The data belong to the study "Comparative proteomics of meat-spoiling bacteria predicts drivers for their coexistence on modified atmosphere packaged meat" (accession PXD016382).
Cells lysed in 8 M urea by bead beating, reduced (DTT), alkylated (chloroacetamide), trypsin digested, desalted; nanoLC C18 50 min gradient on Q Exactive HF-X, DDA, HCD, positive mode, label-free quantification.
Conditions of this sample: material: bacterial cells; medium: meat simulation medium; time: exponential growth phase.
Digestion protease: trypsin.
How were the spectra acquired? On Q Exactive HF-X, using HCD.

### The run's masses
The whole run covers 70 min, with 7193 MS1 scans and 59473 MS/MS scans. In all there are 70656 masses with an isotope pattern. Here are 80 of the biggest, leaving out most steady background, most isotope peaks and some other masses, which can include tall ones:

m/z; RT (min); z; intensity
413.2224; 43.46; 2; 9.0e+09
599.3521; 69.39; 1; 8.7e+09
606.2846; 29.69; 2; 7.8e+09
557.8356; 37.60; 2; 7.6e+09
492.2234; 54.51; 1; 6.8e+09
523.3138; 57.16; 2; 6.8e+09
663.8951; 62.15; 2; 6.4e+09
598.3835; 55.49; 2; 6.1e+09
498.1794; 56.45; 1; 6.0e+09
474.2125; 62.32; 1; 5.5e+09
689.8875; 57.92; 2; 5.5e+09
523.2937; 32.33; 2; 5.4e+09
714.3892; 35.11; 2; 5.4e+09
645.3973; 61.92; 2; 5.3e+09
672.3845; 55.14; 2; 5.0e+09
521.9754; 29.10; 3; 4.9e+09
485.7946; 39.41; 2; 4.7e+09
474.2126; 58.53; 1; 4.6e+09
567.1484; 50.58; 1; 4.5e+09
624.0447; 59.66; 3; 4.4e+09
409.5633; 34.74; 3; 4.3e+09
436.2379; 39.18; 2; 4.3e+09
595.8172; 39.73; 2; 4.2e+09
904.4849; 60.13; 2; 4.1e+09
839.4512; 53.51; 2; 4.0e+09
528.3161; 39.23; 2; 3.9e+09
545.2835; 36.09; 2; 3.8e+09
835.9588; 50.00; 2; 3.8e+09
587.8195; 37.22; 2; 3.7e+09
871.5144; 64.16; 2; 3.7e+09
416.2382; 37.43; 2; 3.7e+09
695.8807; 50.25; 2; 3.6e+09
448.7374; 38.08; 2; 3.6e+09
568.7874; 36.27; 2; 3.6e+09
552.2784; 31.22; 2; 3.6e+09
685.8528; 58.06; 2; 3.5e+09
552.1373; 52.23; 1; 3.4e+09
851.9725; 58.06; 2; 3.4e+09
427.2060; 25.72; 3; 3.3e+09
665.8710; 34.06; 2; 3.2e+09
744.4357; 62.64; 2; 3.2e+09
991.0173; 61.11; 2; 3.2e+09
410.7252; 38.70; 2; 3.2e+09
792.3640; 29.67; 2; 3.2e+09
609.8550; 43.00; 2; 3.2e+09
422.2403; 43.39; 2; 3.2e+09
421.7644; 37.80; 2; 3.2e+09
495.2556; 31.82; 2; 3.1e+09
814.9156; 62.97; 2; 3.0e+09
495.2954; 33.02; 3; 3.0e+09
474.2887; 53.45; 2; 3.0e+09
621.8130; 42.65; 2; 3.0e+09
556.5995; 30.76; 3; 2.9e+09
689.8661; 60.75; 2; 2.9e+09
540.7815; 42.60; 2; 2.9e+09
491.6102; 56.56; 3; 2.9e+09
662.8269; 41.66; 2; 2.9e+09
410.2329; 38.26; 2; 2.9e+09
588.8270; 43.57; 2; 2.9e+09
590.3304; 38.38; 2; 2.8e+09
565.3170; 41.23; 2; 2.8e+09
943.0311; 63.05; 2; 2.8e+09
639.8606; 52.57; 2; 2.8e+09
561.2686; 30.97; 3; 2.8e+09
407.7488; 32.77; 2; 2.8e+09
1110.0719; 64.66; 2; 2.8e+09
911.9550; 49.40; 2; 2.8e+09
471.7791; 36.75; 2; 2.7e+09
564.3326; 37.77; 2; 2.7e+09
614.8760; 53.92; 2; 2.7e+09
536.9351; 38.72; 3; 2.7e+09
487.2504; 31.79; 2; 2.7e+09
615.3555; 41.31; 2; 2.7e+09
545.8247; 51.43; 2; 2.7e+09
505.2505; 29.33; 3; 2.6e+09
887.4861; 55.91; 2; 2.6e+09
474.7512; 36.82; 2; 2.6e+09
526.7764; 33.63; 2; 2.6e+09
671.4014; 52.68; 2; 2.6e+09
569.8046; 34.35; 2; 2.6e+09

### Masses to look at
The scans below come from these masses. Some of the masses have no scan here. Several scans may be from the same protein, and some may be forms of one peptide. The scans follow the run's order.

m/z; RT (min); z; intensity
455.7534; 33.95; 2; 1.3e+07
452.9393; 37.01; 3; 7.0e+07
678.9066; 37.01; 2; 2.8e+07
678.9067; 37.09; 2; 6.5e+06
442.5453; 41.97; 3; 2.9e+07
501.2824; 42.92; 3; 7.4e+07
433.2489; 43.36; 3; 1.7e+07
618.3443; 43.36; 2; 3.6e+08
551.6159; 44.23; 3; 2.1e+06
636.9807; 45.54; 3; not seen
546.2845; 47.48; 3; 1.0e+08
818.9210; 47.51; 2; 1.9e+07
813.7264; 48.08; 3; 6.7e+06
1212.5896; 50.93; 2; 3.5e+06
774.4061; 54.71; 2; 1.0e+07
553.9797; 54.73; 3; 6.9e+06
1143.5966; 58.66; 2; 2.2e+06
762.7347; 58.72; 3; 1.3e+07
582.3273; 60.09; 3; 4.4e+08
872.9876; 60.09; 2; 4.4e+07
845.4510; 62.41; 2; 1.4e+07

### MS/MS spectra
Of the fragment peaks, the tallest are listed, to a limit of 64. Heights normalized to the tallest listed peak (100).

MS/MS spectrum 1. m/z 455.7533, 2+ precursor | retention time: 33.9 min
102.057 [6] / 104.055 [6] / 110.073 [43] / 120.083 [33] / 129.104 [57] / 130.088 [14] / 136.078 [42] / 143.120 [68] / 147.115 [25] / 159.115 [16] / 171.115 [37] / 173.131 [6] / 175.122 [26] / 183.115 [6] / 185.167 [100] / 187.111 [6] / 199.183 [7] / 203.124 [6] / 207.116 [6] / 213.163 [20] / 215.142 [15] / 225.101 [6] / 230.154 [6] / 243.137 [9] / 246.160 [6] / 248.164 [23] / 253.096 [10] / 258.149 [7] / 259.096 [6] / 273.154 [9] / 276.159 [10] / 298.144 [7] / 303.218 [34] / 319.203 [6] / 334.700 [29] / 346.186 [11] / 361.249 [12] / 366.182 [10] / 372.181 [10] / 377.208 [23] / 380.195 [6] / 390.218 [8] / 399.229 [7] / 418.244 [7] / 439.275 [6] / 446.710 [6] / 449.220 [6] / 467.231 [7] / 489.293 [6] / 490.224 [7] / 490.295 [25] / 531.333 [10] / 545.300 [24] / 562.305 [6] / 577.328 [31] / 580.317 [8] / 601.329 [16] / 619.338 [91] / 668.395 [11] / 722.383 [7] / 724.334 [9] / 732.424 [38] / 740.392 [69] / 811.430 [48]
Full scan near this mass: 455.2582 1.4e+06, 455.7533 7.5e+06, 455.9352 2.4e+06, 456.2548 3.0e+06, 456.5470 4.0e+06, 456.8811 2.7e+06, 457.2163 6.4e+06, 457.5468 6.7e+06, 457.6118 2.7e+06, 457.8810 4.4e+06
Best hit: VAYSLTEK
Certainty: confident, 99%
Fragment matches:
102.057 [6] = immonium E / 104.055 [6] = ? / 110.073 [43] = ? / 120.083 [33] = ? / 129.104 [57] = y_1-H2O / 130.088 [14] = y_1-NH3 / 136.078 [42] = immonium Y / 143.120 [68] = a_2 / 147.115 [25] = y_1 / 159.115 [16] = ? / 171.115 [37] = b_2 / 173.131 [6] = ? / 175.122 [26] = ? / 183.115 [6] = ? / 185.167 [100] = ? / 187.111 [6] = ? / 199.183 [7] = ? / 203.124 [6] = ? / 207.116 [6] = ? / 213.163 [20] = ? / 215.142 [15] = ? / 225.101 [6] = ? / 230.154 [6] = ? / 243.137 [9] = ? / 246.160 [6] = ? / 248.164 [23] = ? / 253.096 [10] = ? / 258.149 [7] = y_2-H2O / 259.096 [6] = ? / 273.154 [9] = ? / 276.159 [10] = y_2 / 298.144 [7] = ? / 303.218 [34] = ? / 319.203 [6] = ? / 334.700 [29] = ? / 346.186 [11] = ? / 361.249 [12] = ? / 366.182 [10] = ? / 372.181 [10] = ? / 377.208 [23] = y_3 / 380.195 [6] = ? / 390.218 [8] = ? / 399.229 [7] = ? / 418.244 [7] = ? / 439.275 [6] = ? / 446.710 [6] = ? / 449.220 [6] = ? / 467.231 [7] = ? / 489.293 [6] = ? / 490.224 [7] = ? / 490.295 [25] = y_4 / 531.333 [10] = ? / 545.300 [24] = ? / 562.305 [6] = ? / 577.328 [31] = y_5 / 580.317 [8] = ? / 601.329 [16] = ? / 619.338 [91] = ? / 668.395 [11] = ? / 722.383 [7] = y_6-H2O / 724.334 [9] = ? / 732.424 [38] = ? / 740.392 [69] = y_6 / 811.430 [48] = y_7

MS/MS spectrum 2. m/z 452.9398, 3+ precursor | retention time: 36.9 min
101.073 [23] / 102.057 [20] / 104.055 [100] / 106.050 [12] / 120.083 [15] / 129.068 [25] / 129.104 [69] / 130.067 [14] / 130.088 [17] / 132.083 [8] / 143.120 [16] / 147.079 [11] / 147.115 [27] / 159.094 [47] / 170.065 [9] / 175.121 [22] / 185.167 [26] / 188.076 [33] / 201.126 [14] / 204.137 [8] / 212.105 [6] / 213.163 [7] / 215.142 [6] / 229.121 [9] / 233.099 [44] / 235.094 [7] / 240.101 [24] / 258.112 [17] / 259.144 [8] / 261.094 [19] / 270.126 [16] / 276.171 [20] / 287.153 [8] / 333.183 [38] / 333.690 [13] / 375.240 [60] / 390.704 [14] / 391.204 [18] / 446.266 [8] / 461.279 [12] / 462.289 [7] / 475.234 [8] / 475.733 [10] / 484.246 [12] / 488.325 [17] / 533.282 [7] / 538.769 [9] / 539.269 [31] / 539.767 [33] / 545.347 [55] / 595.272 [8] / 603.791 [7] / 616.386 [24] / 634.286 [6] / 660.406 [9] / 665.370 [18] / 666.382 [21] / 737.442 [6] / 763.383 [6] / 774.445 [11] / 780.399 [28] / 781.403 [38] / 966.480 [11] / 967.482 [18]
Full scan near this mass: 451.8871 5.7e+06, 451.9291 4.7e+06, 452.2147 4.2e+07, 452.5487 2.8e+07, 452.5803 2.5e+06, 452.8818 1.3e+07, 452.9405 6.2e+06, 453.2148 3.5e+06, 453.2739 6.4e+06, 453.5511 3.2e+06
Best hit: LKELEQAGIVTR
Certainty: confident, 99%
Fragment matches:
101.073 [23] = immonium Q / 102.057 [20] = immonium E / 104.055 [100] = ? / 106.050 [12] = ? / 120.083 [15] = ? / 129.068 [25] = ? / 129.104 [69] = ? / 130.067 [14] = ? / 130.088 [17] = ? / 132.083 [8] = ? / 143.120 [16] = ? / 147.079 [11] = ? / 147.115 [27] = ? / 159.094 [47] = ? / 170.065 [9] = ? / 175.121 [22] = y_1 / 185.167 [26] = ? / 188.076 [33] = ? / 201.126 [14] = ? / 204.137 [8] = ? / 212.105 [6] = ? / 213.163 [7] = ? / 215.142 [6] = ? / 229.121 [9] = ? / 233.099 [44] = ? / 235.094 [7] = ? / 240.101 [24] = ? / 258.112 [17] = ? / 259.144 [8] = y_2-NH3 / 261.094 [19] = ? / 270.126 [16] = ? / 276.171 [20] = y_2 / 287.153 [8] = ? / 333.183 [38] = ? / 333.690 [13] = ? / 375.240 [60] = y_3 / 390.704 [14] = ? / 391.204 [18] = ? / 446.266 [8] = ? / 461.279 [12] = ? / 462.289 [7] = ? / 475.234 [8] = ? / 475.733 [10] = ? / 484.246 [12] = ? / 488.325 [17] = y_4 / 533.282 [7] = ? / 538.769 [9] = ? / 539.269 [31] = ? / 539.767 [33] = ? / 545.347 [55] = y_5 / 595.272 [8] = ? / 603.791 [7] = ? / 616.386 [24] = y_6 / 634.286 [6] = ? / 660.406 [9] = ? / 665.370 [18] = ? / 666.382 [21] = ? / 737.442 [6] = ? / 763.383 [6] = ? / 774.445 [11] = ? / 780.399 [28] = ? / 781.403 [38] = ? / 966.480 [11] = ? / 967.482 [18] = ?

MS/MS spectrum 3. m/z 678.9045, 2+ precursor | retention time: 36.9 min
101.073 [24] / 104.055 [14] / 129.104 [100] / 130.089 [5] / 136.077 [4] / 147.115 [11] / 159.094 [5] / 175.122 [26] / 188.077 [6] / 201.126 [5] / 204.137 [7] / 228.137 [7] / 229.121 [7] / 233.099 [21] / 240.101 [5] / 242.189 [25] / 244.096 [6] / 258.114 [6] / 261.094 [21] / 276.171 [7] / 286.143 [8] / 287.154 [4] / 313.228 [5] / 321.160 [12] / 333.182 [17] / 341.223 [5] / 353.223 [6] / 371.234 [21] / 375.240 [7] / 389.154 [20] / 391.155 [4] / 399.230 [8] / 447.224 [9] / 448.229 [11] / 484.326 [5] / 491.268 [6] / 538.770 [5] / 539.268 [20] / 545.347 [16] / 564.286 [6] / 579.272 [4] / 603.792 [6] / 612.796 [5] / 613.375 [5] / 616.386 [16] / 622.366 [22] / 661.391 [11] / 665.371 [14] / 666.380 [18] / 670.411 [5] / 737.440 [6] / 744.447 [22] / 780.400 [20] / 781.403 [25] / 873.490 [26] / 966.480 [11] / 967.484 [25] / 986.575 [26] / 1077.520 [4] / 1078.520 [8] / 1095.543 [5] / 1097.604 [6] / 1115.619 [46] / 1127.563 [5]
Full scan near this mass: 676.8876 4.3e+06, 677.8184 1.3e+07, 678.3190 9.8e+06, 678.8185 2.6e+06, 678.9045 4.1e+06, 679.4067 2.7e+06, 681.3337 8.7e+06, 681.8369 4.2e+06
Same neutral mass as scan 2, in a different charge state and at about the same time. Recurring here: that scan's y_1, y_2, y_3, y_5 and y_6.
Best hit: LKELEQAGIVTR
Certainty: confident, 99%
Fragment matches:
101.073 [24] = immonium Q / 104.055 [14] = ? / 129.104 [100] = ? / 130.089 [5] = ? / 136.077 [4] = ? / 147.115 [11] = ? / 159.094 [5] = ? / 175.122 [26] = y_1 / 188.077 [6] = ? / 201.126 [5] = ? / 204.137 [7] = ? / 228.137 [7] = ? / 229.121 [7] = ? / 233.099 [21] = ? / 240.101 [5] = ? / 242.189 [25] = b_2 / 244.096 [6] = ? / 258.114 [6] = ? / 261.094 [21] = ? / 276.171 [7] = y_2 / 286.143 [8] = ? / 287.154 [4] = ? / 313.228 [5] = ? / 321.160 [12] = ? / 333.182 [17] = ? / 341.223 [5] = int(AGIV) / 353.223 [6] = b_3-H2O / 371.234 [21] = b_3 / 375.240 [7] = y_3 / 389.154 [20] = ? / 391.155 [4] = ? / 399.230 [8] = ? / 447.224 [9] = ? / 448.229 [11] = ? / 484.326 [5] = ? / 491.268 [6] = ? / 538.770 [5] = ? / 539.268 [20] = ? / 545.347 [16] = y_5 / 564.286 [6] = ? / 579.272 [4] = ? / 603.792 [6] = ? / 612.796 [5] = ? / 613.375 [5] = ? / 616.386 [16] = y_6 / 622.366 [22] = y_11++ / 661.391 [11] = ? / 665.371 [14] = ? / 666.380 [18] = ? / 670.411 [5] = ? / 737.440 [6] = ? / 744.447 [22] = y_7 / 780.400 [20] = ? / 781.403 [25] = ? / 873.490 [26] = y_8 / 966.480 [11] = ? / 967.484 [25] = ? / 986.575 [26] = y_9 / 1077.520 [4] = ? / 1078.520 [8] = ? / 1095.543 [5] = ? / 1097.604 [6] = y_10-H2O / 1115.619 [46] = y_10 / 1127.563 [5] = ?

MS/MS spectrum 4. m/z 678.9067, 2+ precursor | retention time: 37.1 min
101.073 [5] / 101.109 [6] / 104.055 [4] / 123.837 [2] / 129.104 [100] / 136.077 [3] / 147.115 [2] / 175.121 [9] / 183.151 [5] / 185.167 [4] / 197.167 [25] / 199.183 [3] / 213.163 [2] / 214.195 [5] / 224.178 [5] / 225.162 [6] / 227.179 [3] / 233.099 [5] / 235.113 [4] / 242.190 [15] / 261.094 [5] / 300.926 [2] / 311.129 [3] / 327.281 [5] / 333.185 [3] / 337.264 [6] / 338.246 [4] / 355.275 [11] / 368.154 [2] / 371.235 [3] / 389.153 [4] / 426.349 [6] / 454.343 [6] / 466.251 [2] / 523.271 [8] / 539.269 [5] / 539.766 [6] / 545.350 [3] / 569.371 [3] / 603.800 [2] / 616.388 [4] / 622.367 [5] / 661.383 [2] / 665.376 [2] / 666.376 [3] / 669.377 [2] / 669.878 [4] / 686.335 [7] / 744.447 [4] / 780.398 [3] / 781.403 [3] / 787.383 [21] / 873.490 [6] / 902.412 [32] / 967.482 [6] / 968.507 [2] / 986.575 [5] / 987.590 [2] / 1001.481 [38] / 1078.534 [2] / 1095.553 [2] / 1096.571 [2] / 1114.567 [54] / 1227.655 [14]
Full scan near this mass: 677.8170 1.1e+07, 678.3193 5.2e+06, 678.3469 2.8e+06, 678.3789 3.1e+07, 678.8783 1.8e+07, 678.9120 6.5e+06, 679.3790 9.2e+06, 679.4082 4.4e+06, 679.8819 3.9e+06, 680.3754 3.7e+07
The same neutral mass as scan 2, in a different charge state and at about the same time. Recurring here: that scan's y_1, y_5 and y_6.
Best hit: LKELEQAGIVTR
Certainty: probable, 90%
Fragment matches:
101.073 [5] = immonium Q / 101.109 [6] = immonium K / 104.055 [4] = ? / 123.837 [2] = ? / 129.104 [100] = ? / 136.077 [3] = ? / 147.115 [2] = ? / 175.121 [9] = y_1 / 183.151 [5] = ? / 185.167 [4] = ? / 197.167 [25] = ? / 199.183 [3] = ? / 213.163 [2] = ? / 214.195 [5] = a_2 / 224.178 [5] = b_2-H2O / 225.162 [6] = b_2-NH3 / 227.179 [3] = ? / 233.099 [5] = ? / 235.113 [4] = ? / 242.190 [15] = b_2 / 261.094 [5] = ? / 300.926 [2] = ? / 311.129 [3] = ? / 327.281 [5] = ? / 333.185 [3] = ? / 337.264 [6] = ? / 338.246 [4] = ? / 355.275 [11] = ? / 368.154 [2] = ? / 371.235 [3] = b_3 / 389.153 [4] = ? / 426.349 [6] = ? / 454.343 [6] = ? / 466.251 [2] = ? / 523.271 [8] = ? / 539.269 [5] = ? / 539.766 [6] = ? / 545.350 [3] = y_5 / 569.371 [3] = ? / 603.800 [2] = ? / 616.388 [4] = y_6 / 622.367 [5] = y_11++ / 661.383 [2] = ? / 665.376 [2] = ? / 666.376 [3] = ? / 669.377 [2] = ? / 669.878 [4] = ? / 686.335 [7] = ? / 744.447 [4] = y_7 / 780.398 [3] = ? / 781.403 [3] = ? / 787.383 [21] = ? / 873.490 [6] = y_8 / 902.412 [32] = ? / 967.482 [6] = ? / 968.507 [2] = ? / 986.575 [5] = y_9 / 987.590 [2] = ? / 1001.481 [38] = ? / 1078.534 [2] = ? / 1095.553 [2] = ? / 1096.571 [2] = ? / 1114.567 [54] = ? / 1227.655 [14] = ?
Further peaks fit a co-eluting peptide: KIIVDTYGGYAR, 2+, precursor 678.38. Ions: 355.28 -> b_3, 454.34 -> b_4, 466.25 -> y_4, 523.27 -> y_5, 569.37 -> b_5, 686.34 -> y_6, 787.38 -> y_7, 902.41 -> y_8, 1001.48 -> y_9, 1114.57 -> y_10, 1227.66 -> y_11

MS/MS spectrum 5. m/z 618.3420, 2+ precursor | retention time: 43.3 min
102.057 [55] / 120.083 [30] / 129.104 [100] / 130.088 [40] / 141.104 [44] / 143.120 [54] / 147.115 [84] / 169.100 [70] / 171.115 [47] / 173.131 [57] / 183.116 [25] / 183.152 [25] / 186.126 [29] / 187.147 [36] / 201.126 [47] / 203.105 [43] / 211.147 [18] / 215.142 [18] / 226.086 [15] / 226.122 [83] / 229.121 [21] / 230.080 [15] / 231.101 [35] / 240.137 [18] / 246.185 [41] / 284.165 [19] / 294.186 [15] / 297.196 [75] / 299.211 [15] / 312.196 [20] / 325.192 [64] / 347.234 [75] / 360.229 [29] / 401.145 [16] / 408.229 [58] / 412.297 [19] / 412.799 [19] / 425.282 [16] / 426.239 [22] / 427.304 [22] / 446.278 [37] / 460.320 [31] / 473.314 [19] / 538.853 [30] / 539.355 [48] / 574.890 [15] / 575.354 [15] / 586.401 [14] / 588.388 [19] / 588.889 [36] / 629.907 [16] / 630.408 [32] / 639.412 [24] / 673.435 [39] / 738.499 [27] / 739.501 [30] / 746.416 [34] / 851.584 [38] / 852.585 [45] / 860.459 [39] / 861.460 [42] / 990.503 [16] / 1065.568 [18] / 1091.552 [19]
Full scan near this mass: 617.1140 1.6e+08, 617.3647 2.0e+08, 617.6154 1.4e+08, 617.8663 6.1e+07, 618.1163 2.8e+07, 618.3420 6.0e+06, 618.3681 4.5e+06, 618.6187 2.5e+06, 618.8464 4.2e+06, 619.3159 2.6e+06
Best hit: VADNYSLINVK
Certainty: confident, 99%
Fragment matches:
102.057 [55] = ? / 120.083 [30] = ? / 129.104 [100] = y_1-H2O / 130.088 [40] = y_1-NH3 / 141.104 [44] = ? / 143.120 [54] = a_2 / 147.115 [84] = y_1 / 169.100 [70] = ? / 171.115 [47] = b_2 / 173.131 [57] = ? / 183.116 [25] = ? / 183.152 [25] = ? / 186.126 [29] = ? / 187.147 [36] = ? / 201.126 [47] = ? / 203.105 [43] = ? / 211.147 [18] = ? / 215.142 [18] = ? / 226.086 [15] = ? / 226.122 [83] = ? / 229.121 [21] = ? / 230.080 [15] = ? / 231.101 [35] = ? / 240.137 [18] = ? / 246.185 [41] = y_2 / 284.165 [19] = ? / 294.186 [15] = ? / 297.196 [75] = ? / 299.211 [15] = ? / 312.196 [20] = ? / 325.192 [64] = ? / 347.234 [75] = ? / 360.229 [29] = y_3 / 401.145 [16] = ? / 408.229 [58] = ? / 412.297 [19] = ? / 412.799 [19] = ? / 425.282 [16] = ? / 426.239 [22] = ? / 427.304 [22] = ? / 446.278 [37] = ? / 460.320 [31] = ? / 473.314 [19] = y_4 / 538.853 [30] = ? / 539.355 [48] = ? / 574.890 [15] = ? / 575.354 [15] = ? / 586.401 [14] = y_5 / 588.388 [19] = ? / 588.889 [36] = ? / 629.907 [16] = ? / 630.408 [32] = ? / 639.412 [24] = ? / 673.435 [39] = y_6 / 738.499 [27] = ? / 739.501 [30] = ? / 746.416 [34] = ? / 851.584 [38] = ? / 852.585 [45] = ? / 860.459 [39] = ? / 861.460 [42] = ? / 990.503 [16] = b_9 / 1065.568 [18] = y_9 / 1091.552 [19] = ?
Further peaks fit a co-eluting peptide: IGKKPITIPAGVTVTENGNDITVK, 4+, precursor 617.11. Ions: 299.21 -> b_3, 347.23 -> y_3, 460.32 -> y_4, 738.50 -> b_7, 746.42 -> y_7, 851.58 -> b_8, 860.46 -> y_8

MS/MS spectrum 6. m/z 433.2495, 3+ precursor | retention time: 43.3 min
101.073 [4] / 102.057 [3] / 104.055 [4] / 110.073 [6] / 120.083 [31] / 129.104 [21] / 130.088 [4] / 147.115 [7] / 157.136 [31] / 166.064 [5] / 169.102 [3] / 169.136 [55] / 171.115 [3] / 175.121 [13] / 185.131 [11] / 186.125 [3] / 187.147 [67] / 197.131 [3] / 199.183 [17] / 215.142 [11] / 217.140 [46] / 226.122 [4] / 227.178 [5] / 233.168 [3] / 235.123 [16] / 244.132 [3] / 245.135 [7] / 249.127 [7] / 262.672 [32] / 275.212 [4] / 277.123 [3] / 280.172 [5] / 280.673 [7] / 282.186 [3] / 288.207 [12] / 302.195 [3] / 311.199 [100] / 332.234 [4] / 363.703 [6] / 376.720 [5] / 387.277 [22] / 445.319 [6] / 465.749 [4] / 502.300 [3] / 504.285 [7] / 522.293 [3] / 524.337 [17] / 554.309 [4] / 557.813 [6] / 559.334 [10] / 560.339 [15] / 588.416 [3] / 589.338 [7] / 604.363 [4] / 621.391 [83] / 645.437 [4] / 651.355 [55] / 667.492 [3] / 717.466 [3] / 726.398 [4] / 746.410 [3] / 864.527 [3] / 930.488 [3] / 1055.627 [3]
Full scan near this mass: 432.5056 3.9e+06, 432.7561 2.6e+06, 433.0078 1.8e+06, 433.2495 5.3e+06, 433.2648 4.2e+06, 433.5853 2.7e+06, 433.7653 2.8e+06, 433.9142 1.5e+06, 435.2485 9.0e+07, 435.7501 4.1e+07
Best hit: FEQTFSILGKK
Certainty: probable, 90%
Fragment matches:
101.073 [4] = immonium Q / 102.057 [3] = immonium E / 104.055 [4] = ? / 110.073 [6] = ? / 120.083 [31] = immonium F / 129.104 [21] = y_1-H2O / 130.088 [4] = y_1-NH3 / 147.115 [7] = y_1 / 157.136 [31] = ? / 166.064 [5] = ? / 169.102 [3] = ? / 169.136 [55] = ? / 171.115 [3] = ? / 175.121 [13] = ? / 185.131 [11] = ? / 186.125 [3] = ? / 187.147 [67] = ? / 197.131 [3] = ? / 199.183 [17] = ? / 215.142 [11] = ? / 217.140 [46] = ? / 226.122 [4] = ? / 227.178 [5] = ? / 233.168 [3] = ? / 235.123 [16] = ? / 244.132 [3] = ? / 245.135 [7] = ? / 249.127 [7] = a_2 / 262.672 [32] = ? / 275.212 [4] = y_2 / 277.123 [3] = b_2 / 280.172 [5] = ? / 280.673 [7] = ? / 282.186 [3] = ? / 288.207 [12] = ? / 302.195 [3] = ? / 311.199 [100] = ? / 332.234 [4] = y_3 / 363.703 [6] = ? / 376.720 [5] = ? / 387.277 [22] = ? / 445.319 [6] = y_4 / 465.749 [4] = ? / 502.300 [3] = ? / 504.285 [7] = ? / 522.293 [3] = ? / 524.337 [17] = ? / 554.309 [4] = ? / 557.813 [6] = ? / 559.334 [10] = ? / 560.339 [15] = ? / 588.416 [3] = ? / 589.338 [7] = ? / 604.363 [4] = ? / 621.391 [83] = ? / 645.437 [4] = y_6 / 651.355 [55] = ? / 667.492 [3] = ? / 717.466 [3] = ? / 726.398 [4] = ? / 746.410 [3] = ? / 864.527 [3] = ? / 930.488 [3] = ? / 1055.627 [3] = ?

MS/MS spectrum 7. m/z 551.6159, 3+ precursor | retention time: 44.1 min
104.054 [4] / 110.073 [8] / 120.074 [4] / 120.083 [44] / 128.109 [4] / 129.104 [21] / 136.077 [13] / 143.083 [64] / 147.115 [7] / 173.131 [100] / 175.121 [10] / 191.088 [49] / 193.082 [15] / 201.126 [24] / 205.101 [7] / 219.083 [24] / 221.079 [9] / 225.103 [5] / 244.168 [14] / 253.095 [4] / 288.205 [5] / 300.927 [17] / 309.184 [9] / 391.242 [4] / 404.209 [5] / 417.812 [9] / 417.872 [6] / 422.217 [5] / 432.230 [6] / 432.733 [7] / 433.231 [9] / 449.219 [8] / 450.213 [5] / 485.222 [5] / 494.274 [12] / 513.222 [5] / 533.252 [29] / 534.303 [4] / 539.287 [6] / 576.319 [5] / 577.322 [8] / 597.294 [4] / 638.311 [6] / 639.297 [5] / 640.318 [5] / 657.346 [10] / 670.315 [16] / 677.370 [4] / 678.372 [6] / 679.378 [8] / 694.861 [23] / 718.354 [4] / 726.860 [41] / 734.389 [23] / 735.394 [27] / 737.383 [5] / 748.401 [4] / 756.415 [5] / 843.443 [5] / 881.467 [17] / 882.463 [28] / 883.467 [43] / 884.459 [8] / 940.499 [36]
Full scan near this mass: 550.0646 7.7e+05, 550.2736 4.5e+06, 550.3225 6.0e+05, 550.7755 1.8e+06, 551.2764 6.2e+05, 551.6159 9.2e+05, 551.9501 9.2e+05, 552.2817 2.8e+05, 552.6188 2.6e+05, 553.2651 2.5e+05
Best hit: SLLM[Oxidation]DHPSVYGYVR
Certainty: confident, 99%
Fragment matches:
104.054 [4] = immonium M / 110.073 [8] = immonium H / 120.074 [4] = ? / 120.083 [44] = ? / 128.109 [4] = ? / 129.104 [21] = ? / 136.077 [13] = immonium Y / 143.083 [64] = ? / 147.115 [7] = ? / 173.131 [100] = a_2 / 175.121 [10] = y_1 / 191.088 [49] = ? / 193.082 [15] = ? / 201.126 [24] = b_2 / 205.101 [7] = ? / 219.083 [24] = ? / 221.079 [9] = ? / 225.103 [5] = ? / 244.168 [14] = ? / 253.095 [4] = ? / 288.205 [5] = ? / 300.927 [17] = ? / 309.184 [9] = ? / 391.242 [4] = ? / 404.209 [5] = ? / 417.812 [9] = ? / 417.872 [6] = ? / 422.217 [5] = ? / 432.230 [6] = ? / 432.733 [7] = ? / 433.231 [9] = ? / 449.219 [8] = b_8++ / 450.213 [5] = ? / 485.222 [5] = ? / 494.274 [12] = y_4 / 513.222 [5] = int(LM[Oxidation]DH) / 533.252 [29] = ? / 534.303 [4] = ? / 539.287 [6] = y_9++ / 576.319 [5] = ? / 577.322 [8] = ? / 597.294 [4] = ? / 638.311 [6] = ? / 639.297 [5] = ? / 640.318 [5] = y_5-NH3 / 657.346 [10] = y_5 / 670.315 [16] = y_11++ / 677.370 [4] = ? / 678.372 [6] = ? / 679.378 [8] = ? / 694.861 [23] = y_12-CH4SO++ / 718.354 [4] = y_12-NH3++ / 726.860 [41] = y_12++ / 734.389 [23] = ? / 735.394 [27] = ? / 737.383 [5] = ? / 748.401 [4] = ? / 756.415 [5] = y_6 / 843.443 [5] = y_7 / 881.467 [17] = ? / 882.463 [28] = ? / 883.467 [43] = ? / 884.459 [8] = ? / 940.499 [36] = y_8
Further peaks fit a co-eluting peptide: SMFGTGQFPK, 2+, precursor 550.27. Ions: 147.12 -> y_1, 219.08 -> b_2, 244.17 -> y_2, 391.24 -> y_3, 576.32 -> y_5, 677.37 -> y_6, 734.39 -> y_7, 881.47 -> y_8

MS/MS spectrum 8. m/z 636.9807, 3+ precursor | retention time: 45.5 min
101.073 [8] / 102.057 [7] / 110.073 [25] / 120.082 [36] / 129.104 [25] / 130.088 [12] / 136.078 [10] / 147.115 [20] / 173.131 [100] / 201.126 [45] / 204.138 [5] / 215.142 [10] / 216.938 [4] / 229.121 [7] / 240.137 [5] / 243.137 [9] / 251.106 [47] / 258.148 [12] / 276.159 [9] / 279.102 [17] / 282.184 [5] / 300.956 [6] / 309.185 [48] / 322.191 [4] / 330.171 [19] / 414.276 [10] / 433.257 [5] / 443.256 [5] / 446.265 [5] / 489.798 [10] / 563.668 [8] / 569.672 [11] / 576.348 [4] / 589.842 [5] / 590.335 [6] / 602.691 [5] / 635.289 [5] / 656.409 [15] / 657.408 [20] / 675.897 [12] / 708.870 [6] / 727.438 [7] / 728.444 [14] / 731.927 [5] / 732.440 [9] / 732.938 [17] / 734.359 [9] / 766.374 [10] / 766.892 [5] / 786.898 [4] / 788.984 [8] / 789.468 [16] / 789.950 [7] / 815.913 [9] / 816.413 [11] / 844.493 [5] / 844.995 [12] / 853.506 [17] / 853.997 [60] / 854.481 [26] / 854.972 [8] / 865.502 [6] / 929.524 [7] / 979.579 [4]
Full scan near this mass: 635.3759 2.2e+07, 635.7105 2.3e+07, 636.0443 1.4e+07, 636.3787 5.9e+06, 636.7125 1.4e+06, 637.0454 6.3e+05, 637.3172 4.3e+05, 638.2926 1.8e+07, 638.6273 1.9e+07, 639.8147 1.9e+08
Best hit: DYVDIETHNAYAELQK
Certainty: probable, 90%
Fragment matches:
101.073 [8] = immonium Q / 102.057 [7] = immonium E / 110.073 [25] = immonium H / 120.082 [36] = ? / 129.104 [25] = y_1-H2O / 130.088 [12] = y_1-NH3 / 136.078 [10] = immonium Y / 147.115 [20] = y_1 / 173.131 [100] = ? / 201.126 [45] = ? / 204.138 [5] = ? / 215.142 [10] = ? / 216.938 [4] = ? / 229.121 [7] = ? / 240.137 [5] = ? / 243.137 [9] = ? / 251.106 [47] = a_2 / 258.148 [12] = y_2-NH3 / 276.159 [9] = ? / 279.102 [17] = b_2 / 282.184 [5] = ? / 300.956 [6] = ? / 309.185 [48] = ? / 322.191 [4] = ? / 330.171 [19] = ? / 414.276 [10] = ? / 433.257 [5] = ? / 443.256 [5] = ? / 446.265 [5] = ? / 489.798 [10] = ? / 563.668 [8] = ? / 569.672 [11] = ? / 576.348 [4] = ? / 589.842 [5] = ? / 590.335 [6] = ? / 602.691 [5] = ? / 635.289 [5] = ? / 656.409 [15] = ? / 657.408 [20] = ? / 675.897 [12] = ? / 708.870 [6] = y_12++ / 727.438 [7] = ? / 728.444 [14] = ? / 731.927 [5] = ? / 732.440 [9] = ? / 732.938 [17] = ? / 734.359 [9] = ? / 766.374 [10] = ? / 766.892 [5] = ? / 786.898 [4] = ? / 788.984 [8] = ? / 789.468 [16] = ? / 789.950 [7] = ? / 815.913 [9] = y_14++ / 816.413 [11] = y_14++ M+1 / 844.493 [5] = ? / 844.995 [12] = ? / 853.506 [17] = ? / 853.997 [60] = ? / 854.481 [26] = ? / 854.972 [8] = ? / 865.502 [6] = ? / 929.524 [7] = ? / 979.579 [4] = ?

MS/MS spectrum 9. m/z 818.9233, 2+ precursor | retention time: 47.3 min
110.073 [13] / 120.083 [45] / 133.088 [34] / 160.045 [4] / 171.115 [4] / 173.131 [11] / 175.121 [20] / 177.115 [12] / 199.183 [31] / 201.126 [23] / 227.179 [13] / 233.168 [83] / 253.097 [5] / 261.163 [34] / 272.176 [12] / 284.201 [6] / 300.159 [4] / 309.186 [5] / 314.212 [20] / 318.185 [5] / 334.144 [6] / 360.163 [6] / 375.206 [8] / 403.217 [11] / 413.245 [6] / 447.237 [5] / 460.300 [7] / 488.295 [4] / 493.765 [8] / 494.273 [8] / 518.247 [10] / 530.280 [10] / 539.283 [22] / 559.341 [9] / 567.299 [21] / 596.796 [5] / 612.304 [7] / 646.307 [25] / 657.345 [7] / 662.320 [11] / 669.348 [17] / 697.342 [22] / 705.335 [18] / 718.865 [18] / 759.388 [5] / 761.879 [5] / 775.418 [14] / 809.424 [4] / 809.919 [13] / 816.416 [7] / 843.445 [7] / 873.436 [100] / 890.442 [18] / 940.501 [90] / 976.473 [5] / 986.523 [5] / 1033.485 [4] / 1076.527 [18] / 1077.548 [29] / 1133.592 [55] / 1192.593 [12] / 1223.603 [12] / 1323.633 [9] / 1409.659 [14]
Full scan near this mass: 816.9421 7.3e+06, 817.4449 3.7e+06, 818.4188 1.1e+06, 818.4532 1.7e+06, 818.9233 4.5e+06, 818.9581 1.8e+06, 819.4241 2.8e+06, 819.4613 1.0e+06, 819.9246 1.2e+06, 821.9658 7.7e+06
Compared with scan 7, the neutral mass is about 15.99 Da lighter. Shared peaks include scan 7's b_2, y_1, y_5, y_7, y_8 and y_9++. Shifted by that mass, divided by the ion's charge: scan 7's y_11++ to 662.32, y_12++ to 718.87.
Best hit: SLLMDHPSVYGYVR
Certainty: confident, 99%
Fragment matches:
110.073 [13] = immonium H / 120.083 [45] = ? / 133.088 [34] = ? / 160.045 [4] = ? / 171.115 [4] = ? / 173.131 [11] = a_2 / 175.121 [20] = y_1 / 177.115 [12] = ? / 199.183 [31] = ? / 201.126 [23] = b_2 / 227.179 [13] = ? / 233.168 [83] = ? / 253.097 [5] = ? / 261.163 [34] = ? / 272.176 [12] = ? / 284.201 [6] = ? / 300.159 [4] = ? / 309.186 [5] = ? / 314.212 [20] = b_3 / 318.185 [5] = ? / 334.144 [6] = ? / 360.163 [6] = int(LMD) / 375.206 [8] = ? / 403.217 [11] = ? / 413.245 [6] = ? / 447.237 [5] = ? / 460.300 [7] = ? / 488.295 [4] = ? / 493.765 [8] = ? / 494.273 [8] = ? / 518.247 [10] = ? / 530.280 [10] = y_9-H2O++ / 539.283 [22] = y_9++ / 559.341 [9] = ? / 567.299 [21] = ? / 596.796 [5] = y_10++ / 612.304 [7] = ? / 646.307 [25] = ? / 657.345 [7] = y_5 / 662.320 [11] = y_11++ / 669.348 [17] = a_6 / 697.342 [22] = b_6 / 705.335 [18] = ? / 718.865 [18] = y_12++ / 759.388 [5] = ? / 761.879 [5] = ? / 775.418 [14] = ? / 809.424 [4] = ? / 809.919 [13] = p-H2O++ / 816.416 [7] = ? / 843.445 [7] = y_7 / 873.436 [100] = ? / 890.442 [18] = ? / 940.501 [90] = y_8 / 976.473 [5] = ? / 986.523 [5] = ? / 1033.485 [4] = ? / 1076.527 [18] = ? / 1077.548 [29] = ? / 1133.592 [55] = ? / 1192.593 [12] = y_10 / 1223.603 [12] = ? / 1323.633 [9] = y_11 / 1409.659 [14] = ?

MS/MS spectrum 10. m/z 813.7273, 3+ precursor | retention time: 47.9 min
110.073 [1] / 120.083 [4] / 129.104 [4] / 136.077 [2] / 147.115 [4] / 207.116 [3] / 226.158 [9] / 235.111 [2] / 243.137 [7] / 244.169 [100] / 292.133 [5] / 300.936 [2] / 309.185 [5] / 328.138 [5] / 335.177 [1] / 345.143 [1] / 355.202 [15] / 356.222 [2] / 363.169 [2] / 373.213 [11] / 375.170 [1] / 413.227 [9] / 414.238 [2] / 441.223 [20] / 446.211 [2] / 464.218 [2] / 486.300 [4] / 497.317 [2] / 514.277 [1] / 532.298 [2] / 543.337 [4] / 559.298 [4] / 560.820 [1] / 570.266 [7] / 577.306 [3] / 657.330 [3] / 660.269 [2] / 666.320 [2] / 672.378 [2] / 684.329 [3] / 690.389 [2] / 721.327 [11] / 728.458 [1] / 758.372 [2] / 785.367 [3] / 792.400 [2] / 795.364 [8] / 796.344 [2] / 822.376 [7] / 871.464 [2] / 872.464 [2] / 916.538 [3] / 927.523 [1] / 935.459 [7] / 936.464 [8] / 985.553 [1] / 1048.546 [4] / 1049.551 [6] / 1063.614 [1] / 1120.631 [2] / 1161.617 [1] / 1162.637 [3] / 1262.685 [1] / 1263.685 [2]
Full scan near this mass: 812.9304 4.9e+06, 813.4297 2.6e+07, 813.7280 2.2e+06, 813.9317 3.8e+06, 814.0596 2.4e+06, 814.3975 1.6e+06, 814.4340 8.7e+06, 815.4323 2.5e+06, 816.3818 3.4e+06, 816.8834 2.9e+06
Best hit: TPM[Oxidation]QWDETENAGFSTGKPWLK
Certainty: probable, 90%
Fragment matches:
110.073 [1] = ? / 120.083 [4] = immonium F / 129.104 [4] = y_1-H2O / 136.077 [2] = ? / 147.115 [4] = y_1 / 207.116 [3] = ? / 226.158 [9] = ? / 235.111 [2] = ? / 243.137 [7] = ? / 244.169 [100] = ? / 292.133 [5] = ? / 300.936 [2] = ? / 309.185 [5] = ? / 328.138 [5] = b_3-H2O / 335.177 [1] = ? / 345.143 [1] = ? / 355.202 [15] = ? / 356.222 [2] = y_6-NH3++ / 363.169 [2] = ? / 373.213 [11] = ? / 375.170 [1] = ? / 413.227 [9] = ? / 414.238 [2] = ? / 441.223 [20] = ? / 446.211 [2] = ? / 464.218 [2] = ? / 486.300 [4] = ? / 497.317 [2] = ? / 514.277 [1] = ? / 532.298 [2] = ? / 543.337 [4] = y_4 / 559.298 [4] = ? / 560.820 [1] = y_10++ / 570.266 [7] = ? / 577.306 [3] = ? / 657.330 [3] = ? / 660.269 [2] = ? / 666.320 [2] = ? / 672.378 [2] = ? / 684.329 [3] = ? / 690.389 [2] = ? / 721.327 [11] = ? / 728.458 [1] = y_6 / 758.372 [2] = ? / 785.367 [3] = ? / 792.400 [2] = ? / 795.364 [8] = ? / 796.344 [2] = ? / 822.376 [7] = ? / 871.464 [2] = ? / 872.464 [2] = ? / 916.538 [3] = y_8 / 927.523 [1] = ? / 935.459 [7] = ? / 936.464 [8] = ? / 985.553 [1] = ? / 1048.546 [4] = ? / 1049.551 [6] = ? / 1063.614 [1] = y_9 / 1120.631 [2] = y_10 / 1161.617 [1] = ? / 1162.637 [3] = ? / 1262.685 [1] = ? / 1263.685 [2] = ?

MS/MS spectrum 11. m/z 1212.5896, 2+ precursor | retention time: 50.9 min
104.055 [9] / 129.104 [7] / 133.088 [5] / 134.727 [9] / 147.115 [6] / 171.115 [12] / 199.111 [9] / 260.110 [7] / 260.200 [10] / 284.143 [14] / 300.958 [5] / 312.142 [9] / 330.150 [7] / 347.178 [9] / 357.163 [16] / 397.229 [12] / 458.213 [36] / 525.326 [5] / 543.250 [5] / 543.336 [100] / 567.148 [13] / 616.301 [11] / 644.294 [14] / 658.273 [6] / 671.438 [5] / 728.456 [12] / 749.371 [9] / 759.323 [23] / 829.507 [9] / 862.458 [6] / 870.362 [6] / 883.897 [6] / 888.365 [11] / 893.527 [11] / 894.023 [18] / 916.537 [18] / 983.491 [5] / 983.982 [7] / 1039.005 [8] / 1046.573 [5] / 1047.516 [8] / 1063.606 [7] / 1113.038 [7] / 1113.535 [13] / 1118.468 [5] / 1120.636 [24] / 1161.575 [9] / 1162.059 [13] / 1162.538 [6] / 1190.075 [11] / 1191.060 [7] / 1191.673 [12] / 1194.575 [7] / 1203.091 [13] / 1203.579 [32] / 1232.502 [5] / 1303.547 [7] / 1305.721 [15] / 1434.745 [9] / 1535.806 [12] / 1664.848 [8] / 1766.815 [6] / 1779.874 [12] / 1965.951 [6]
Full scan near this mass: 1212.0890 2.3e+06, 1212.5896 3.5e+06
Best hit: TPMQWDETENAGFSTGKPWLK via the M+1 peak
Certainty: confident, 99%
Fragment matches:
104.055 [9] = immonium M / 129.104 [7] = y_1-H2O / 133.088 [5] = ? / 134.727 [9] = ? / 147.115 [6] = y_1 / 171.115 [12] = a_2 / 199.111 [9] = b_2 / 260.110 [7] = int(MQ) / 260.200 [10] = y_2 / 284.143 [14] = int(PW) / 300.958 [5] = ? / 312.142 [9] = b_3-H2O / 330.150 [7] = b_3 / 347.178 [9] = ? / 357.163 [16] = int(PMQ) / 397.229 [12] = int(PWL) / 458.213 [36] = b_4 / 525.326 [5] = y_4-H2O / 543.250 [5] = ? / 543.336 [100] = y_4 / 567.148 [13] = ? / 616.301 [11] = a_5 / 644.294 [14] = b_5 / 658.273 [6] = int(PMQWD) / 671.438 [5] = y_5 / 728.456 [12] = y_6 / 749.371 [9] = ? / 759.323 [23] = b_6 / 829.507 [9] = y_7 / 862.458 [6] = ? / 870.362 [6] = b_7-H2O / 883.897 [6] = ? / 888.365 [11] = b_7 / 893.527 [11] = ? / 894.023 [18] = ? / 916.537 [18] = y_8 / 983.491 [5] = y_17++ / 983.982 [7] = ? / 1039.005 [8] = y_18-NH3++ / 1046.573 [5] = y_9-NH3 / 1047.516 [8] = y_18++ / 1063.606 [7] = y_9 / 1113.038 [7] = y_19++ / 1113.535 [13] = y_19++ M+1 / 1118.468 [5] = b_9 / 1120.636 [24] = y_10 / 1161.575 [9] = y_20++ / 1162.059 [13] = ? / 1162.538 [6] = ? / 1190.075 [11] = ? / 1191.060 [7] = ? / 1191.673 [12] = y_11 / 1194.575 [7] = ? / 1203.091 [13] = p-H2O++ / 1203.579 [32] = p-NH3++ / 1232.502 [5] = b_10 / 1303.547 [7] = b_11 / 1305.721 [15] = y_12 / 1434.745 [9] = y_13 / 1535.806 [12] = y_14 / 1664.848 [8] = y_15 / 1766.815 [6] = ? / 1779.874 [12] = y_16 / 1965.951 [6] = y_17

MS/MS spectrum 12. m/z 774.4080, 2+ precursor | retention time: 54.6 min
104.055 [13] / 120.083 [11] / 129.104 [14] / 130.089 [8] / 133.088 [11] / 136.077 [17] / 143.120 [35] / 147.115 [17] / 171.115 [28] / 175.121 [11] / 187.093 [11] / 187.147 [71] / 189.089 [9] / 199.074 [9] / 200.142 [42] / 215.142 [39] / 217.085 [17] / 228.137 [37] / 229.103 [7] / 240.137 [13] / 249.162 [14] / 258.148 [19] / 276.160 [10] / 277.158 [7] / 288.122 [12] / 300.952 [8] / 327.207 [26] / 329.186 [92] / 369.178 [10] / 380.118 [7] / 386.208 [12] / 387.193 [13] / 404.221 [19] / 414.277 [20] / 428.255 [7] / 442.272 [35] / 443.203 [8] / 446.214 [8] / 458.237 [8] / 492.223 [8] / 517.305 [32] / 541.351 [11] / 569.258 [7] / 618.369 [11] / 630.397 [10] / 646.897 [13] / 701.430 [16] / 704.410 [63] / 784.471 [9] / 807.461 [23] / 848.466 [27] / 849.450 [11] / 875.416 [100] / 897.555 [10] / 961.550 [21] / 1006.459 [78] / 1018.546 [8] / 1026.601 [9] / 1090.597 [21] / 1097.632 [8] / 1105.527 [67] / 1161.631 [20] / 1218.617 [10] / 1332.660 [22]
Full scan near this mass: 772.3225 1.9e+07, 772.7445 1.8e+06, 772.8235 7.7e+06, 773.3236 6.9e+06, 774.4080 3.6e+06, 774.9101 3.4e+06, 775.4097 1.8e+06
Best hit: GLSEAEIM[Oxidation]AIIQEK
Certainty: probable, 90%
Fragment matches:
104.055 [13] = immonium M / 120.083 [11] = ? / 129.104 [14] = y_1-H2O / 130.089 [8] = y_1-NH3 / 133.088 [11] = ? / 136.077 [17] = ? / 143.120 [35] = a_2 / 147.115 [17] = y_1 / 171.115 [28] = b_2 / 175.121 [11] = ? / 187.093 [11] = ? / 187.147 [71] = ? / 189.089 [9] = ? / 199.074 [9] = ? / 200.142 [42] = ? / 215.142 [39] = ? / 217.085 [17] = ? / 228.137 [37] = ? / 229.103 [7] = ? / 240.137 [13] = b_3-H2O / 249.162 [14] = ? / 258.148 [19] = b_3 / 276.160 [10] = y_2 / 277.158 [7] = ? / 288.122 [12] = int(SEA) / 300.952 [8] = ? / 327.207 [26] = ? / 329.186 [92] = ? / 369.178 [10] = b_4-H2O / 380.118 [7] = ? / 386.208 [12] = y_3-H2O / 387.193 [13] = b_4 / 404.221 [19] = y_3 / 414.277 [20] = ? / 428.255 [7] = ? / 442.272 [35] = ? / 443.203 [8] = ? / 446.214 [8] = ? / 458.237 [8] = ? / 492.223 [8] = ? / 517.305 [32] = y_4 / 541.351 [11] = ? / 569.258 [7] = b_6-H2O / 618.369 [11] = ? / 630.397 [10] = y_5 / 646.897 [13] = ? / 701.430 [16] = y_6 / 704.410 [63] = ? / 784.471 [9] = y_7-CH4SO / 807.461 [23] = ? / 848.466 [27] = y_7 / 849.450 [11] = ? / 875.416 [100] = ? / 897.555 [10] = y_8-CH4SO / 961.550 [21] = y_8 / 1006.459 [78] = ? / 1018.546 [8] = ? / 1026.601 [9] = y_9-CH4SO / 1090.597 [21] = y_9 / 1097.632 [8] = y_10-CH4SO / 1105.527 [67] = ? / 1161.631 [20] = y_10 / 1218.617 [10] = ? / 1332.660 [22] = ?
Further peaks fit a co-eluting peptide: TINIVMPYYGYGR, 2+, precursor 773.90. Ions: 175.12 -> y_1, 215.14 -> b_2, 329.19 -> b_3, 442.27 -> b_4, 875.42 -> y_7, 1006.46 -> y_8, 1105.53 -> y_9, 1218.62 -> y_10, 1332.66 -> y_11

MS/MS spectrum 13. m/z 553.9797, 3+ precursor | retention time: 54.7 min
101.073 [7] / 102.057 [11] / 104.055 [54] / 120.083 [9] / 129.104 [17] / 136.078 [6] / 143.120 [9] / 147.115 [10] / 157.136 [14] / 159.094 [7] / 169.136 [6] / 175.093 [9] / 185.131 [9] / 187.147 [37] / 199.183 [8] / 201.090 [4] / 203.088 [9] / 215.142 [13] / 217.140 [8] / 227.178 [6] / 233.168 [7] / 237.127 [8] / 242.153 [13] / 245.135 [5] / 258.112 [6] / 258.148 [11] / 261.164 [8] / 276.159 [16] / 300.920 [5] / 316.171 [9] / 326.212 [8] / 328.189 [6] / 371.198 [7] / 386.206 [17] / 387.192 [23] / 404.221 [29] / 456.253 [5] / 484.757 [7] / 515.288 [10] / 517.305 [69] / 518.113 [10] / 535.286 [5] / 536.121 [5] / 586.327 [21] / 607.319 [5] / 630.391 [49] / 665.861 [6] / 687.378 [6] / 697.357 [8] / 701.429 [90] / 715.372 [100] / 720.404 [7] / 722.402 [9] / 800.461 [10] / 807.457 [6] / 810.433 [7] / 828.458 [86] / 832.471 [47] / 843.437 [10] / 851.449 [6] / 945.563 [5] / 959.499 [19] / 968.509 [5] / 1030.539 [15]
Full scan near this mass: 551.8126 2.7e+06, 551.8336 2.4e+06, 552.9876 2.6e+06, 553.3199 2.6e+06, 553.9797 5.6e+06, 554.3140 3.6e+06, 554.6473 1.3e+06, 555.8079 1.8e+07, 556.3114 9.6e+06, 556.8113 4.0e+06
Against scan 12, the neutral mass is about 112.12 Da heavier. Shared peaks include scan 12's y_1, y_2, y_3, y_4, y_5 and y_6.
Best hit: KGLSEAEIMAIIQEK
Certainty: confident, 99%
Fragment matches:
101.073 [7] = immonium Q / 102.057 [11] = immonium E / 104.055 [54] = immonium M / 120.083 [9] = ? / 129.104 [17] = y_1-H2O / 136.078 [6] = ? / 143.120 [9] = ? / 147.115 [10] = y_1 / 157.136 [14] = int(AI-CO) / 159.094 [7] = ? / 169.136 [6] = ? / 175.093 [9] = int(MA-CO) / 185.131 [9] = int(AI) / 187.147 [37] = ? / 199.183 [8] = int(II-CO) / 201.090 [4] = int(EA) / 203.088 [9] = int(MA) / 215.142 [13] = ? / 217.140 [8] = int(IM-CO) / 227.178 [6] = int(II) / 233.168 [7] = ? / 237.127 [8] = ? / 242.153 [13] = int(IQ) / 245.135 [5] = int(IM) / 258.112 [6] = int(QE) / 258.148 [11] = b_5++ / 261.164 [8] = ? / 276.159 [16] = y_2 / 300.920 [5] = ? / 316.171 [9] = int(IMA) / 326.212 [8] = ? / 328.189 [6] = ? / 371.198 [7] = int(IQE) / 386.206 [17] = y_3-H2O / 387.192 [23] = y_3-NH3 / 404.221 [29] = y_3 / 456.253 [5] = ? / 484.757 [7] = ? / 515.288 [10] = b_5 / 517.305 [69] = y_4 / 518.113 [10] = ? / 535.286 [5] = ? / 536.121 [5] = ? / 586.327 [21] = b_6 / 607.319 [5] = ? / 630.391 [49] = y_5 / 665.861 [6] = ? / 687.378 [6] = a_7 / 697.357 [8] = b_7-H2O / 701.429 [90] = y_6 / 715.372 [100] = b_7 / 720.404 [7] = ? / 722.402 [9] = ? / 800.461 [10] = a_8 / 807.457 [6] = ? / 810.433 [7] = ? / 828.458 [86] = b_8 / 832.471 [47] = y_7 / 843.437 [10] = ? / 851.449 [6] = ? / 945.563 [5] = y_8 / 959.499 [19] = b_9 / 968.509 [5] = ? / 1030.539 [15] = b_10

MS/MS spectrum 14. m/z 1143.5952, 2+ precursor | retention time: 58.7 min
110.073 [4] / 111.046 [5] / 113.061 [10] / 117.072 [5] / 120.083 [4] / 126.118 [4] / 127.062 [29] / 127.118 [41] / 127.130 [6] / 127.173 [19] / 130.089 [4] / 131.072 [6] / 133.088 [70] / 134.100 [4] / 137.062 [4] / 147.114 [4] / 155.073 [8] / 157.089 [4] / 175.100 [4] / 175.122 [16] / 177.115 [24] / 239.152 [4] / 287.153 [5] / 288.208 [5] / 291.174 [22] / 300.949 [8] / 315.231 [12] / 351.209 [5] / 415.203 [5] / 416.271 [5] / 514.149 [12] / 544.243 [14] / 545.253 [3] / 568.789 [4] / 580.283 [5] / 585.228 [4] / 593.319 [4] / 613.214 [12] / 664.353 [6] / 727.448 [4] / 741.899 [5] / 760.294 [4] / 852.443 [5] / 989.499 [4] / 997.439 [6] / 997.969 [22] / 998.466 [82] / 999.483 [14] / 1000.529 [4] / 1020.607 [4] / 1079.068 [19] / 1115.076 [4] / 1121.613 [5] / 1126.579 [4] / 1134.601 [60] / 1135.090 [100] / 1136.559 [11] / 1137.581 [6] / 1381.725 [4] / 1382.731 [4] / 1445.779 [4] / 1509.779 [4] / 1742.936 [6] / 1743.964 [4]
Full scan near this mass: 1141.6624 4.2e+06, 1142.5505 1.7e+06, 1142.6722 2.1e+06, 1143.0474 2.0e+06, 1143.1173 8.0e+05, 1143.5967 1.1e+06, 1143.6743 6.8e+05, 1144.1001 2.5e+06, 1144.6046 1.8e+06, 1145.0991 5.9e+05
Best hit: EREEGQIFNYYQSLIQLR
Certainty: possible, 60%
Lower-ranked matches: anything else, possible, 40%
Fragment matches:
110.073 [4] = ? / 111.046 [5] = ? / 113.061 [10] = ? / 117.072 [5] = ? / 120.083 [4] = immonium F / 126.118 [4] = ? / 127.062 [29] = ? / 127.118 [41] = ? / 127.130 [6] = ? / 127.173 [19] = ? / 130.089 [4] = ? / 131.072 [6] = ? / 133.088 [70] = ? / 134.100 [4] = ? / 137.062 [4] = ? / 147.114 [4] = ? / 155.073 [8] = ? / 157.089 [4] = ? / 175.100 [4] = ? / 175.122 [16] = y_1 / 177.115 [24] = ? / 239.152 [4] = ? / 287.153 [5] = ? / 288.208 [5] = y_2 / 291.174 [22] = ? / 300.949 [8] = ? / 315.231 [12] = ? / 351.209 [5] = ? / 415.203 [5] = b_3 / 416.271 [5] = y_3 / 514.149 [12] = ? / 544.243 [14] = b_4 / 545.253 [3] = ? / 568.789 [4] = ? / 580.283 [5] = ? / 585.228 [4] = ? / 593.319 [4] = ? / 613.214 [12] = ? / 664.353 [6] = ? / 727.448 [4] = ? / 741.899 [5] = ? / 760.294 [4] = ? / 852.443 [5] = ? / 989.499 [4] = b_8 / 997.439 [6] = ? / 997.969 [22] = ? / 998.466 [82] = ? / 999.483 [14] = ? / 1000.529 [4] = ? / 1020.607 [4] = y_8 / 1079.068 [19] = y_17++ / 1115.076 [4] = ? / 1121.613 [5] = ? / 1126.579 [4] = ? / 1134.601 [60] = p-H2O++ / 1135.090 [100] = p-NH3++ / 1136.559 [11] = ? / 1137.581 [6] = ? / 1381.725 [4] = ? / 1382.731 [4] = ? / 1445.779 [4] = ? / 1509.779 [4] = ? / 1742.936 [6] = y_14 / 1743.964 [4] = ?

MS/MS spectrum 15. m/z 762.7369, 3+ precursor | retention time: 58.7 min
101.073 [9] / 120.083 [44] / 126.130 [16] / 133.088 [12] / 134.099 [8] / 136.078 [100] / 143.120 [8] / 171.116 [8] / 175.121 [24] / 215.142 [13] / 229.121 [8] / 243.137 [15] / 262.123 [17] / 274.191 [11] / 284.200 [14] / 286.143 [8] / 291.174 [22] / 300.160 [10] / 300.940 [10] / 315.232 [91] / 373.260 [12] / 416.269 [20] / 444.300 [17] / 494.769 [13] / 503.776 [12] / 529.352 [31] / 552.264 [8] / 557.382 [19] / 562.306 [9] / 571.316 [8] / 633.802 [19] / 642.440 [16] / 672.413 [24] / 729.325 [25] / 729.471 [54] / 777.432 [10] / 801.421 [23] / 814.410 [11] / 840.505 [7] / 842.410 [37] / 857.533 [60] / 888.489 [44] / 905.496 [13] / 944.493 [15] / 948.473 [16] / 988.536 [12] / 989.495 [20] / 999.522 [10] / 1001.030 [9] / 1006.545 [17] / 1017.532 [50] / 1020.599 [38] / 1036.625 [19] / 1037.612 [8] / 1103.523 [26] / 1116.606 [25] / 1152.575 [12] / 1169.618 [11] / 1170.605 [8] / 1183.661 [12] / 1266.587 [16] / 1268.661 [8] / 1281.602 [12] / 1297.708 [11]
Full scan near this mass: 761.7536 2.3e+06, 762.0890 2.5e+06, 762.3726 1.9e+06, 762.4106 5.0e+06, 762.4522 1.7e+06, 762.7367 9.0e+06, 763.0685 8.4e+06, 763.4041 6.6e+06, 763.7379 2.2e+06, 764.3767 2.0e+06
Best hit: EREEGQIFNYYQSLIQLR
Certainty: probable, 90%
Fragment matches:
101.073 [9] = immonium Q / 120.083 [44] = immonium F / 126.130 [16] = ? / 133.088 [12] = ? / 134.099 [8] = ? / 136.078 [100] = immonium Y / 143.120 [8] = ? / 171.116 [8] = ? / 175.121 [24] = y_1 / 215.142 [13] = ? / 229.121 [8] = ? / 243.137 [15] = ? / 262.123 [17] = int(FN) / 274.191 [11] = ? / 284.200 [14] = ? / 286.143 [8] = ? / 291.174 [22] = ? / 300.160 [10] = ? / 300.940 [10] = ? / 315.232 [91] = ? / 373.260 [12] = ? / 416.269 [20] = y_3 / 444.300 [17] = ? / 494.769 [13] = ? / 503.776 [12] = ? / 529.352 [31] = y_4 / 552.264 [8] = b_9++ / 557.382 [19] = ? / 562.306 [9] = ? / 571.316 [8] = ? / 633.802 [19] = b_10++ / 642.440 [16] = y_5 / 672.413 [24] = ? / 729.325 [25] = b_6 / 729.471 [54] = y_6 / 777.432 [10] = ? / 801.421 [23] = ? / 814.410 [11] = a_7 / 840.505 [7] = y_7-NH3 / 842.410 [37] = b_7 / 857.533 [60] = y_7 / 888.489 [44] = ? / 905.496 [13] = ? / 944.493 [15] = ? / 948.473 [16] = ? / 988.536 [12] = ? / 989.495 [20] = ? / 999.522 [10] = ? / 1001.030 [9] = y_16++ / 1006.545 [17] = ? / 1017.532 [50] = ? / 1020.599 [38] = y_8 / 1036.625 [19] = ? / 1037.612 [8] = ? / 1103.523 [26] = b_9 / 1116.606 [25] = ? / 1152.575 [12] = ? / 1169.618 [11] = ? / 1170.605 [8] = ? / 1183.661 [12] = y_9 / 1266.587 [16] = b_10 / 1268.661 [8] = ? / 1281.602 [12] = ? / 1297.708 [11] = y_10

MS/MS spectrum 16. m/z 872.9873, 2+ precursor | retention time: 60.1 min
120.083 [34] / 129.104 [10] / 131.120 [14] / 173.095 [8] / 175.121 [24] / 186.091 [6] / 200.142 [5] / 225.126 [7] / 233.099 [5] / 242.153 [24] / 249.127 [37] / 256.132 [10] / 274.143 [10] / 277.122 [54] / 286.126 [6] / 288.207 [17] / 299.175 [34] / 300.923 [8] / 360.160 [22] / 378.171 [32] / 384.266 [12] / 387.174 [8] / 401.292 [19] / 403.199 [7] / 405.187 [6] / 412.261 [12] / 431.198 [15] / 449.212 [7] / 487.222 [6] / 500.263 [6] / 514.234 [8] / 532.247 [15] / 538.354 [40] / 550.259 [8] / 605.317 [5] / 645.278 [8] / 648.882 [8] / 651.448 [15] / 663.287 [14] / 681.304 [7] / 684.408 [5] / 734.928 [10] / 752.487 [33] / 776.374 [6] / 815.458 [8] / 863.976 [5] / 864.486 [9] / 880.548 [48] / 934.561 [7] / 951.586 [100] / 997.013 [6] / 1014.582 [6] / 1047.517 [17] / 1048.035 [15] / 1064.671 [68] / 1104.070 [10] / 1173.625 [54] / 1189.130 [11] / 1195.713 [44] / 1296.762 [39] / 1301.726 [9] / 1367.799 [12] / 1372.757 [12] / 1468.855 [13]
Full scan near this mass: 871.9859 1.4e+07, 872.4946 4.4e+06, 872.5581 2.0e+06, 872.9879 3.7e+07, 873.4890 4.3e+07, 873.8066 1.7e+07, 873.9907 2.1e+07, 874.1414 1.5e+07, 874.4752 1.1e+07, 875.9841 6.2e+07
Best hit: FETATMLAQTIHLLR
Certainty: confident, 99%
Fragment matches:
120.083 [34] = immonium F / 129.104 [10] = ? / 131.120 [14] = ? / 173.095 [8] = int(TA) / 175.121 [24] = y_1 / 186.091 [6] = ? / 200.142 [5] = ? / 225.126 [7] = ? / 233.099 [5] = int(TM) / 242.153 [24] = ? / 249.127 [37] = a_2 / 256.132 [10] = int(TAT-H2O) / 274.143 [10] = int(TAT) / 277.122 [54] = b_2 / 286.126 [6] = ? / 288.207 [17] = y_2 / 299.175 [34] = ? / 300.923 [8] = ? / 360.160 [22] = b_3-H2O / 378.171 [32] = b_3 / 384.266 [12] = y_3-NH3 / 387.174 [8] = ? / 401.292 [19] = y_3 / 403.199 [7] = ? / 405.187 [6] = int(TATM) / 412.261 [12] = ? / 431.198 [15] = b_4-H2O / 449.212 [7] = b_4 / 487.222 [6] = ? / 500.263 [6] = ? / 514.234 [8] = ? / 532.247 [15] = b_5-H2O / 538.354 [40] = y_4 / 550.259 [8] = b_5 / 605.317 [5] = ? / 645.278 [8] = ? / 648.882 [8] = y_11++ / 651.448 [15] = ? / 663.287 [14] = b_6-H2O / 681.304 [7] = b_6 / 684.408 [5] = y_12++ / 734.928 [10] = y_13++ / 752.487 [33] = y_6 / 776.374 [6] = b_7-H2O / 815.458 [8] = ? / 863.976 [5] = p-H2O++ / 864.486 [9] = ? / 880.548 [48] = y_7 / 934.561 [7] = y_8-NH3 / 951.586 [100] = y_8 / 997.013 [6] = ? / 1014.582 [6] = ? / 1047.517 [17] = ? / 1048.035 [15] = ? / 1064.671 [68] = y_9 / 1104.070 [10] = ? / 1173.625 [54] = ? / 1189.130 [11] = ? / 1195.713 [44] = y_10 / 1296.762 [39] = y_11 / 1301.726 [9] = ? / 1367.799 [12] = y_12 / 1372.757 [12] = ? / 1468.855 [13] = y_13

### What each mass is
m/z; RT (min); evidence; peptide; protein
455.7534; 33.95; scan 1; VAYSLTEK; Transcriptional regulator (A0A4R9CGL8)
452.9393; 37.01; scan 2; LKELEQAGIVTR; Transcriptional regulator (A0A4R9CGL8)
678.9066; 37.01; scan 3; LKELEQAGIVTR; Transcriptional regulator (A0A4R9CGL8)
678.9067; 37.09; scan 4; LKELEQAGIVTR; Transcriptional regulator (A0A4R9CGL8)
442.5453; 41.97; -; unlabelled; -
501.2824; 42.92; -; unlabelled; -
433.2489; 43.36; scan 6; FEQTFSILGKK; Transcriptional regulator (A0A4R9CGL8)
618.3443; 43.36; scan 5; VADNYSLINVK; treC
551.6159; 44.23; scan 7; SLLM[Oxidation]DHPSVYGYVR; treC
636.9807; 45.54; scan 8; DYVDIETHNAYAELQK; treC
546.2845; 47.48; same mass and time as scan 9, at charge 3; SLLMDHPSVYGYVR; treC
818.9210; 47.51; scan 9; SLLMDHPSVYGYVR; treC
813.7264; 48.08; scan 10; TPM[Oxidation]QWDETENAGFSTGKPWLK; treC
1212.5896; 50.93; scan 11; TPMQWDETENAGFSTGKPWLK via the M+1 peak; treC
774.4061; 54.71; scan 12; GLSEAEIM[Oxidation]AIIQEK; treC
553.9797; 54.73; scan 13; KGLSEAEIMAIIQEK; treC
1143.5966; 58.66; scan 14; EREEGQIFNYYQSLIQLR (uncertain); treC, if the peptide is right
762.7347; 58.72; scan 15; EREEGQIFNYYQSLIQLR; treC
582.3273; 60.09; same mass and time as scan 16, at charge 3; FETATMLAQTIHLLR; treC
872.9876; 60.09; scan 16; FETATMLAQTIHLLR; treC
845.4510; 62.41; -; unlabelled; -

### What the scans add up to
- Scans 1, 2, 3, 4 and 6: 3 peptides of Transcriptional regulator (CKN69_13060, A0A4R9CGL8). These scans cover residues 15-25, 60-71 and 81-88 of its 117 residues.
- Scans 5, 7, 8, 9, 10, 11, 12, 13, 15 and 16: 8 peptides of Alpha,alpha-phosphotrehalase (treC, A0A7Z8D0K5). These scans cover residues 340-354, 377-407, 414-445, 447-464 and 477-490 of its 551 residues. Scan 14 may belong here too.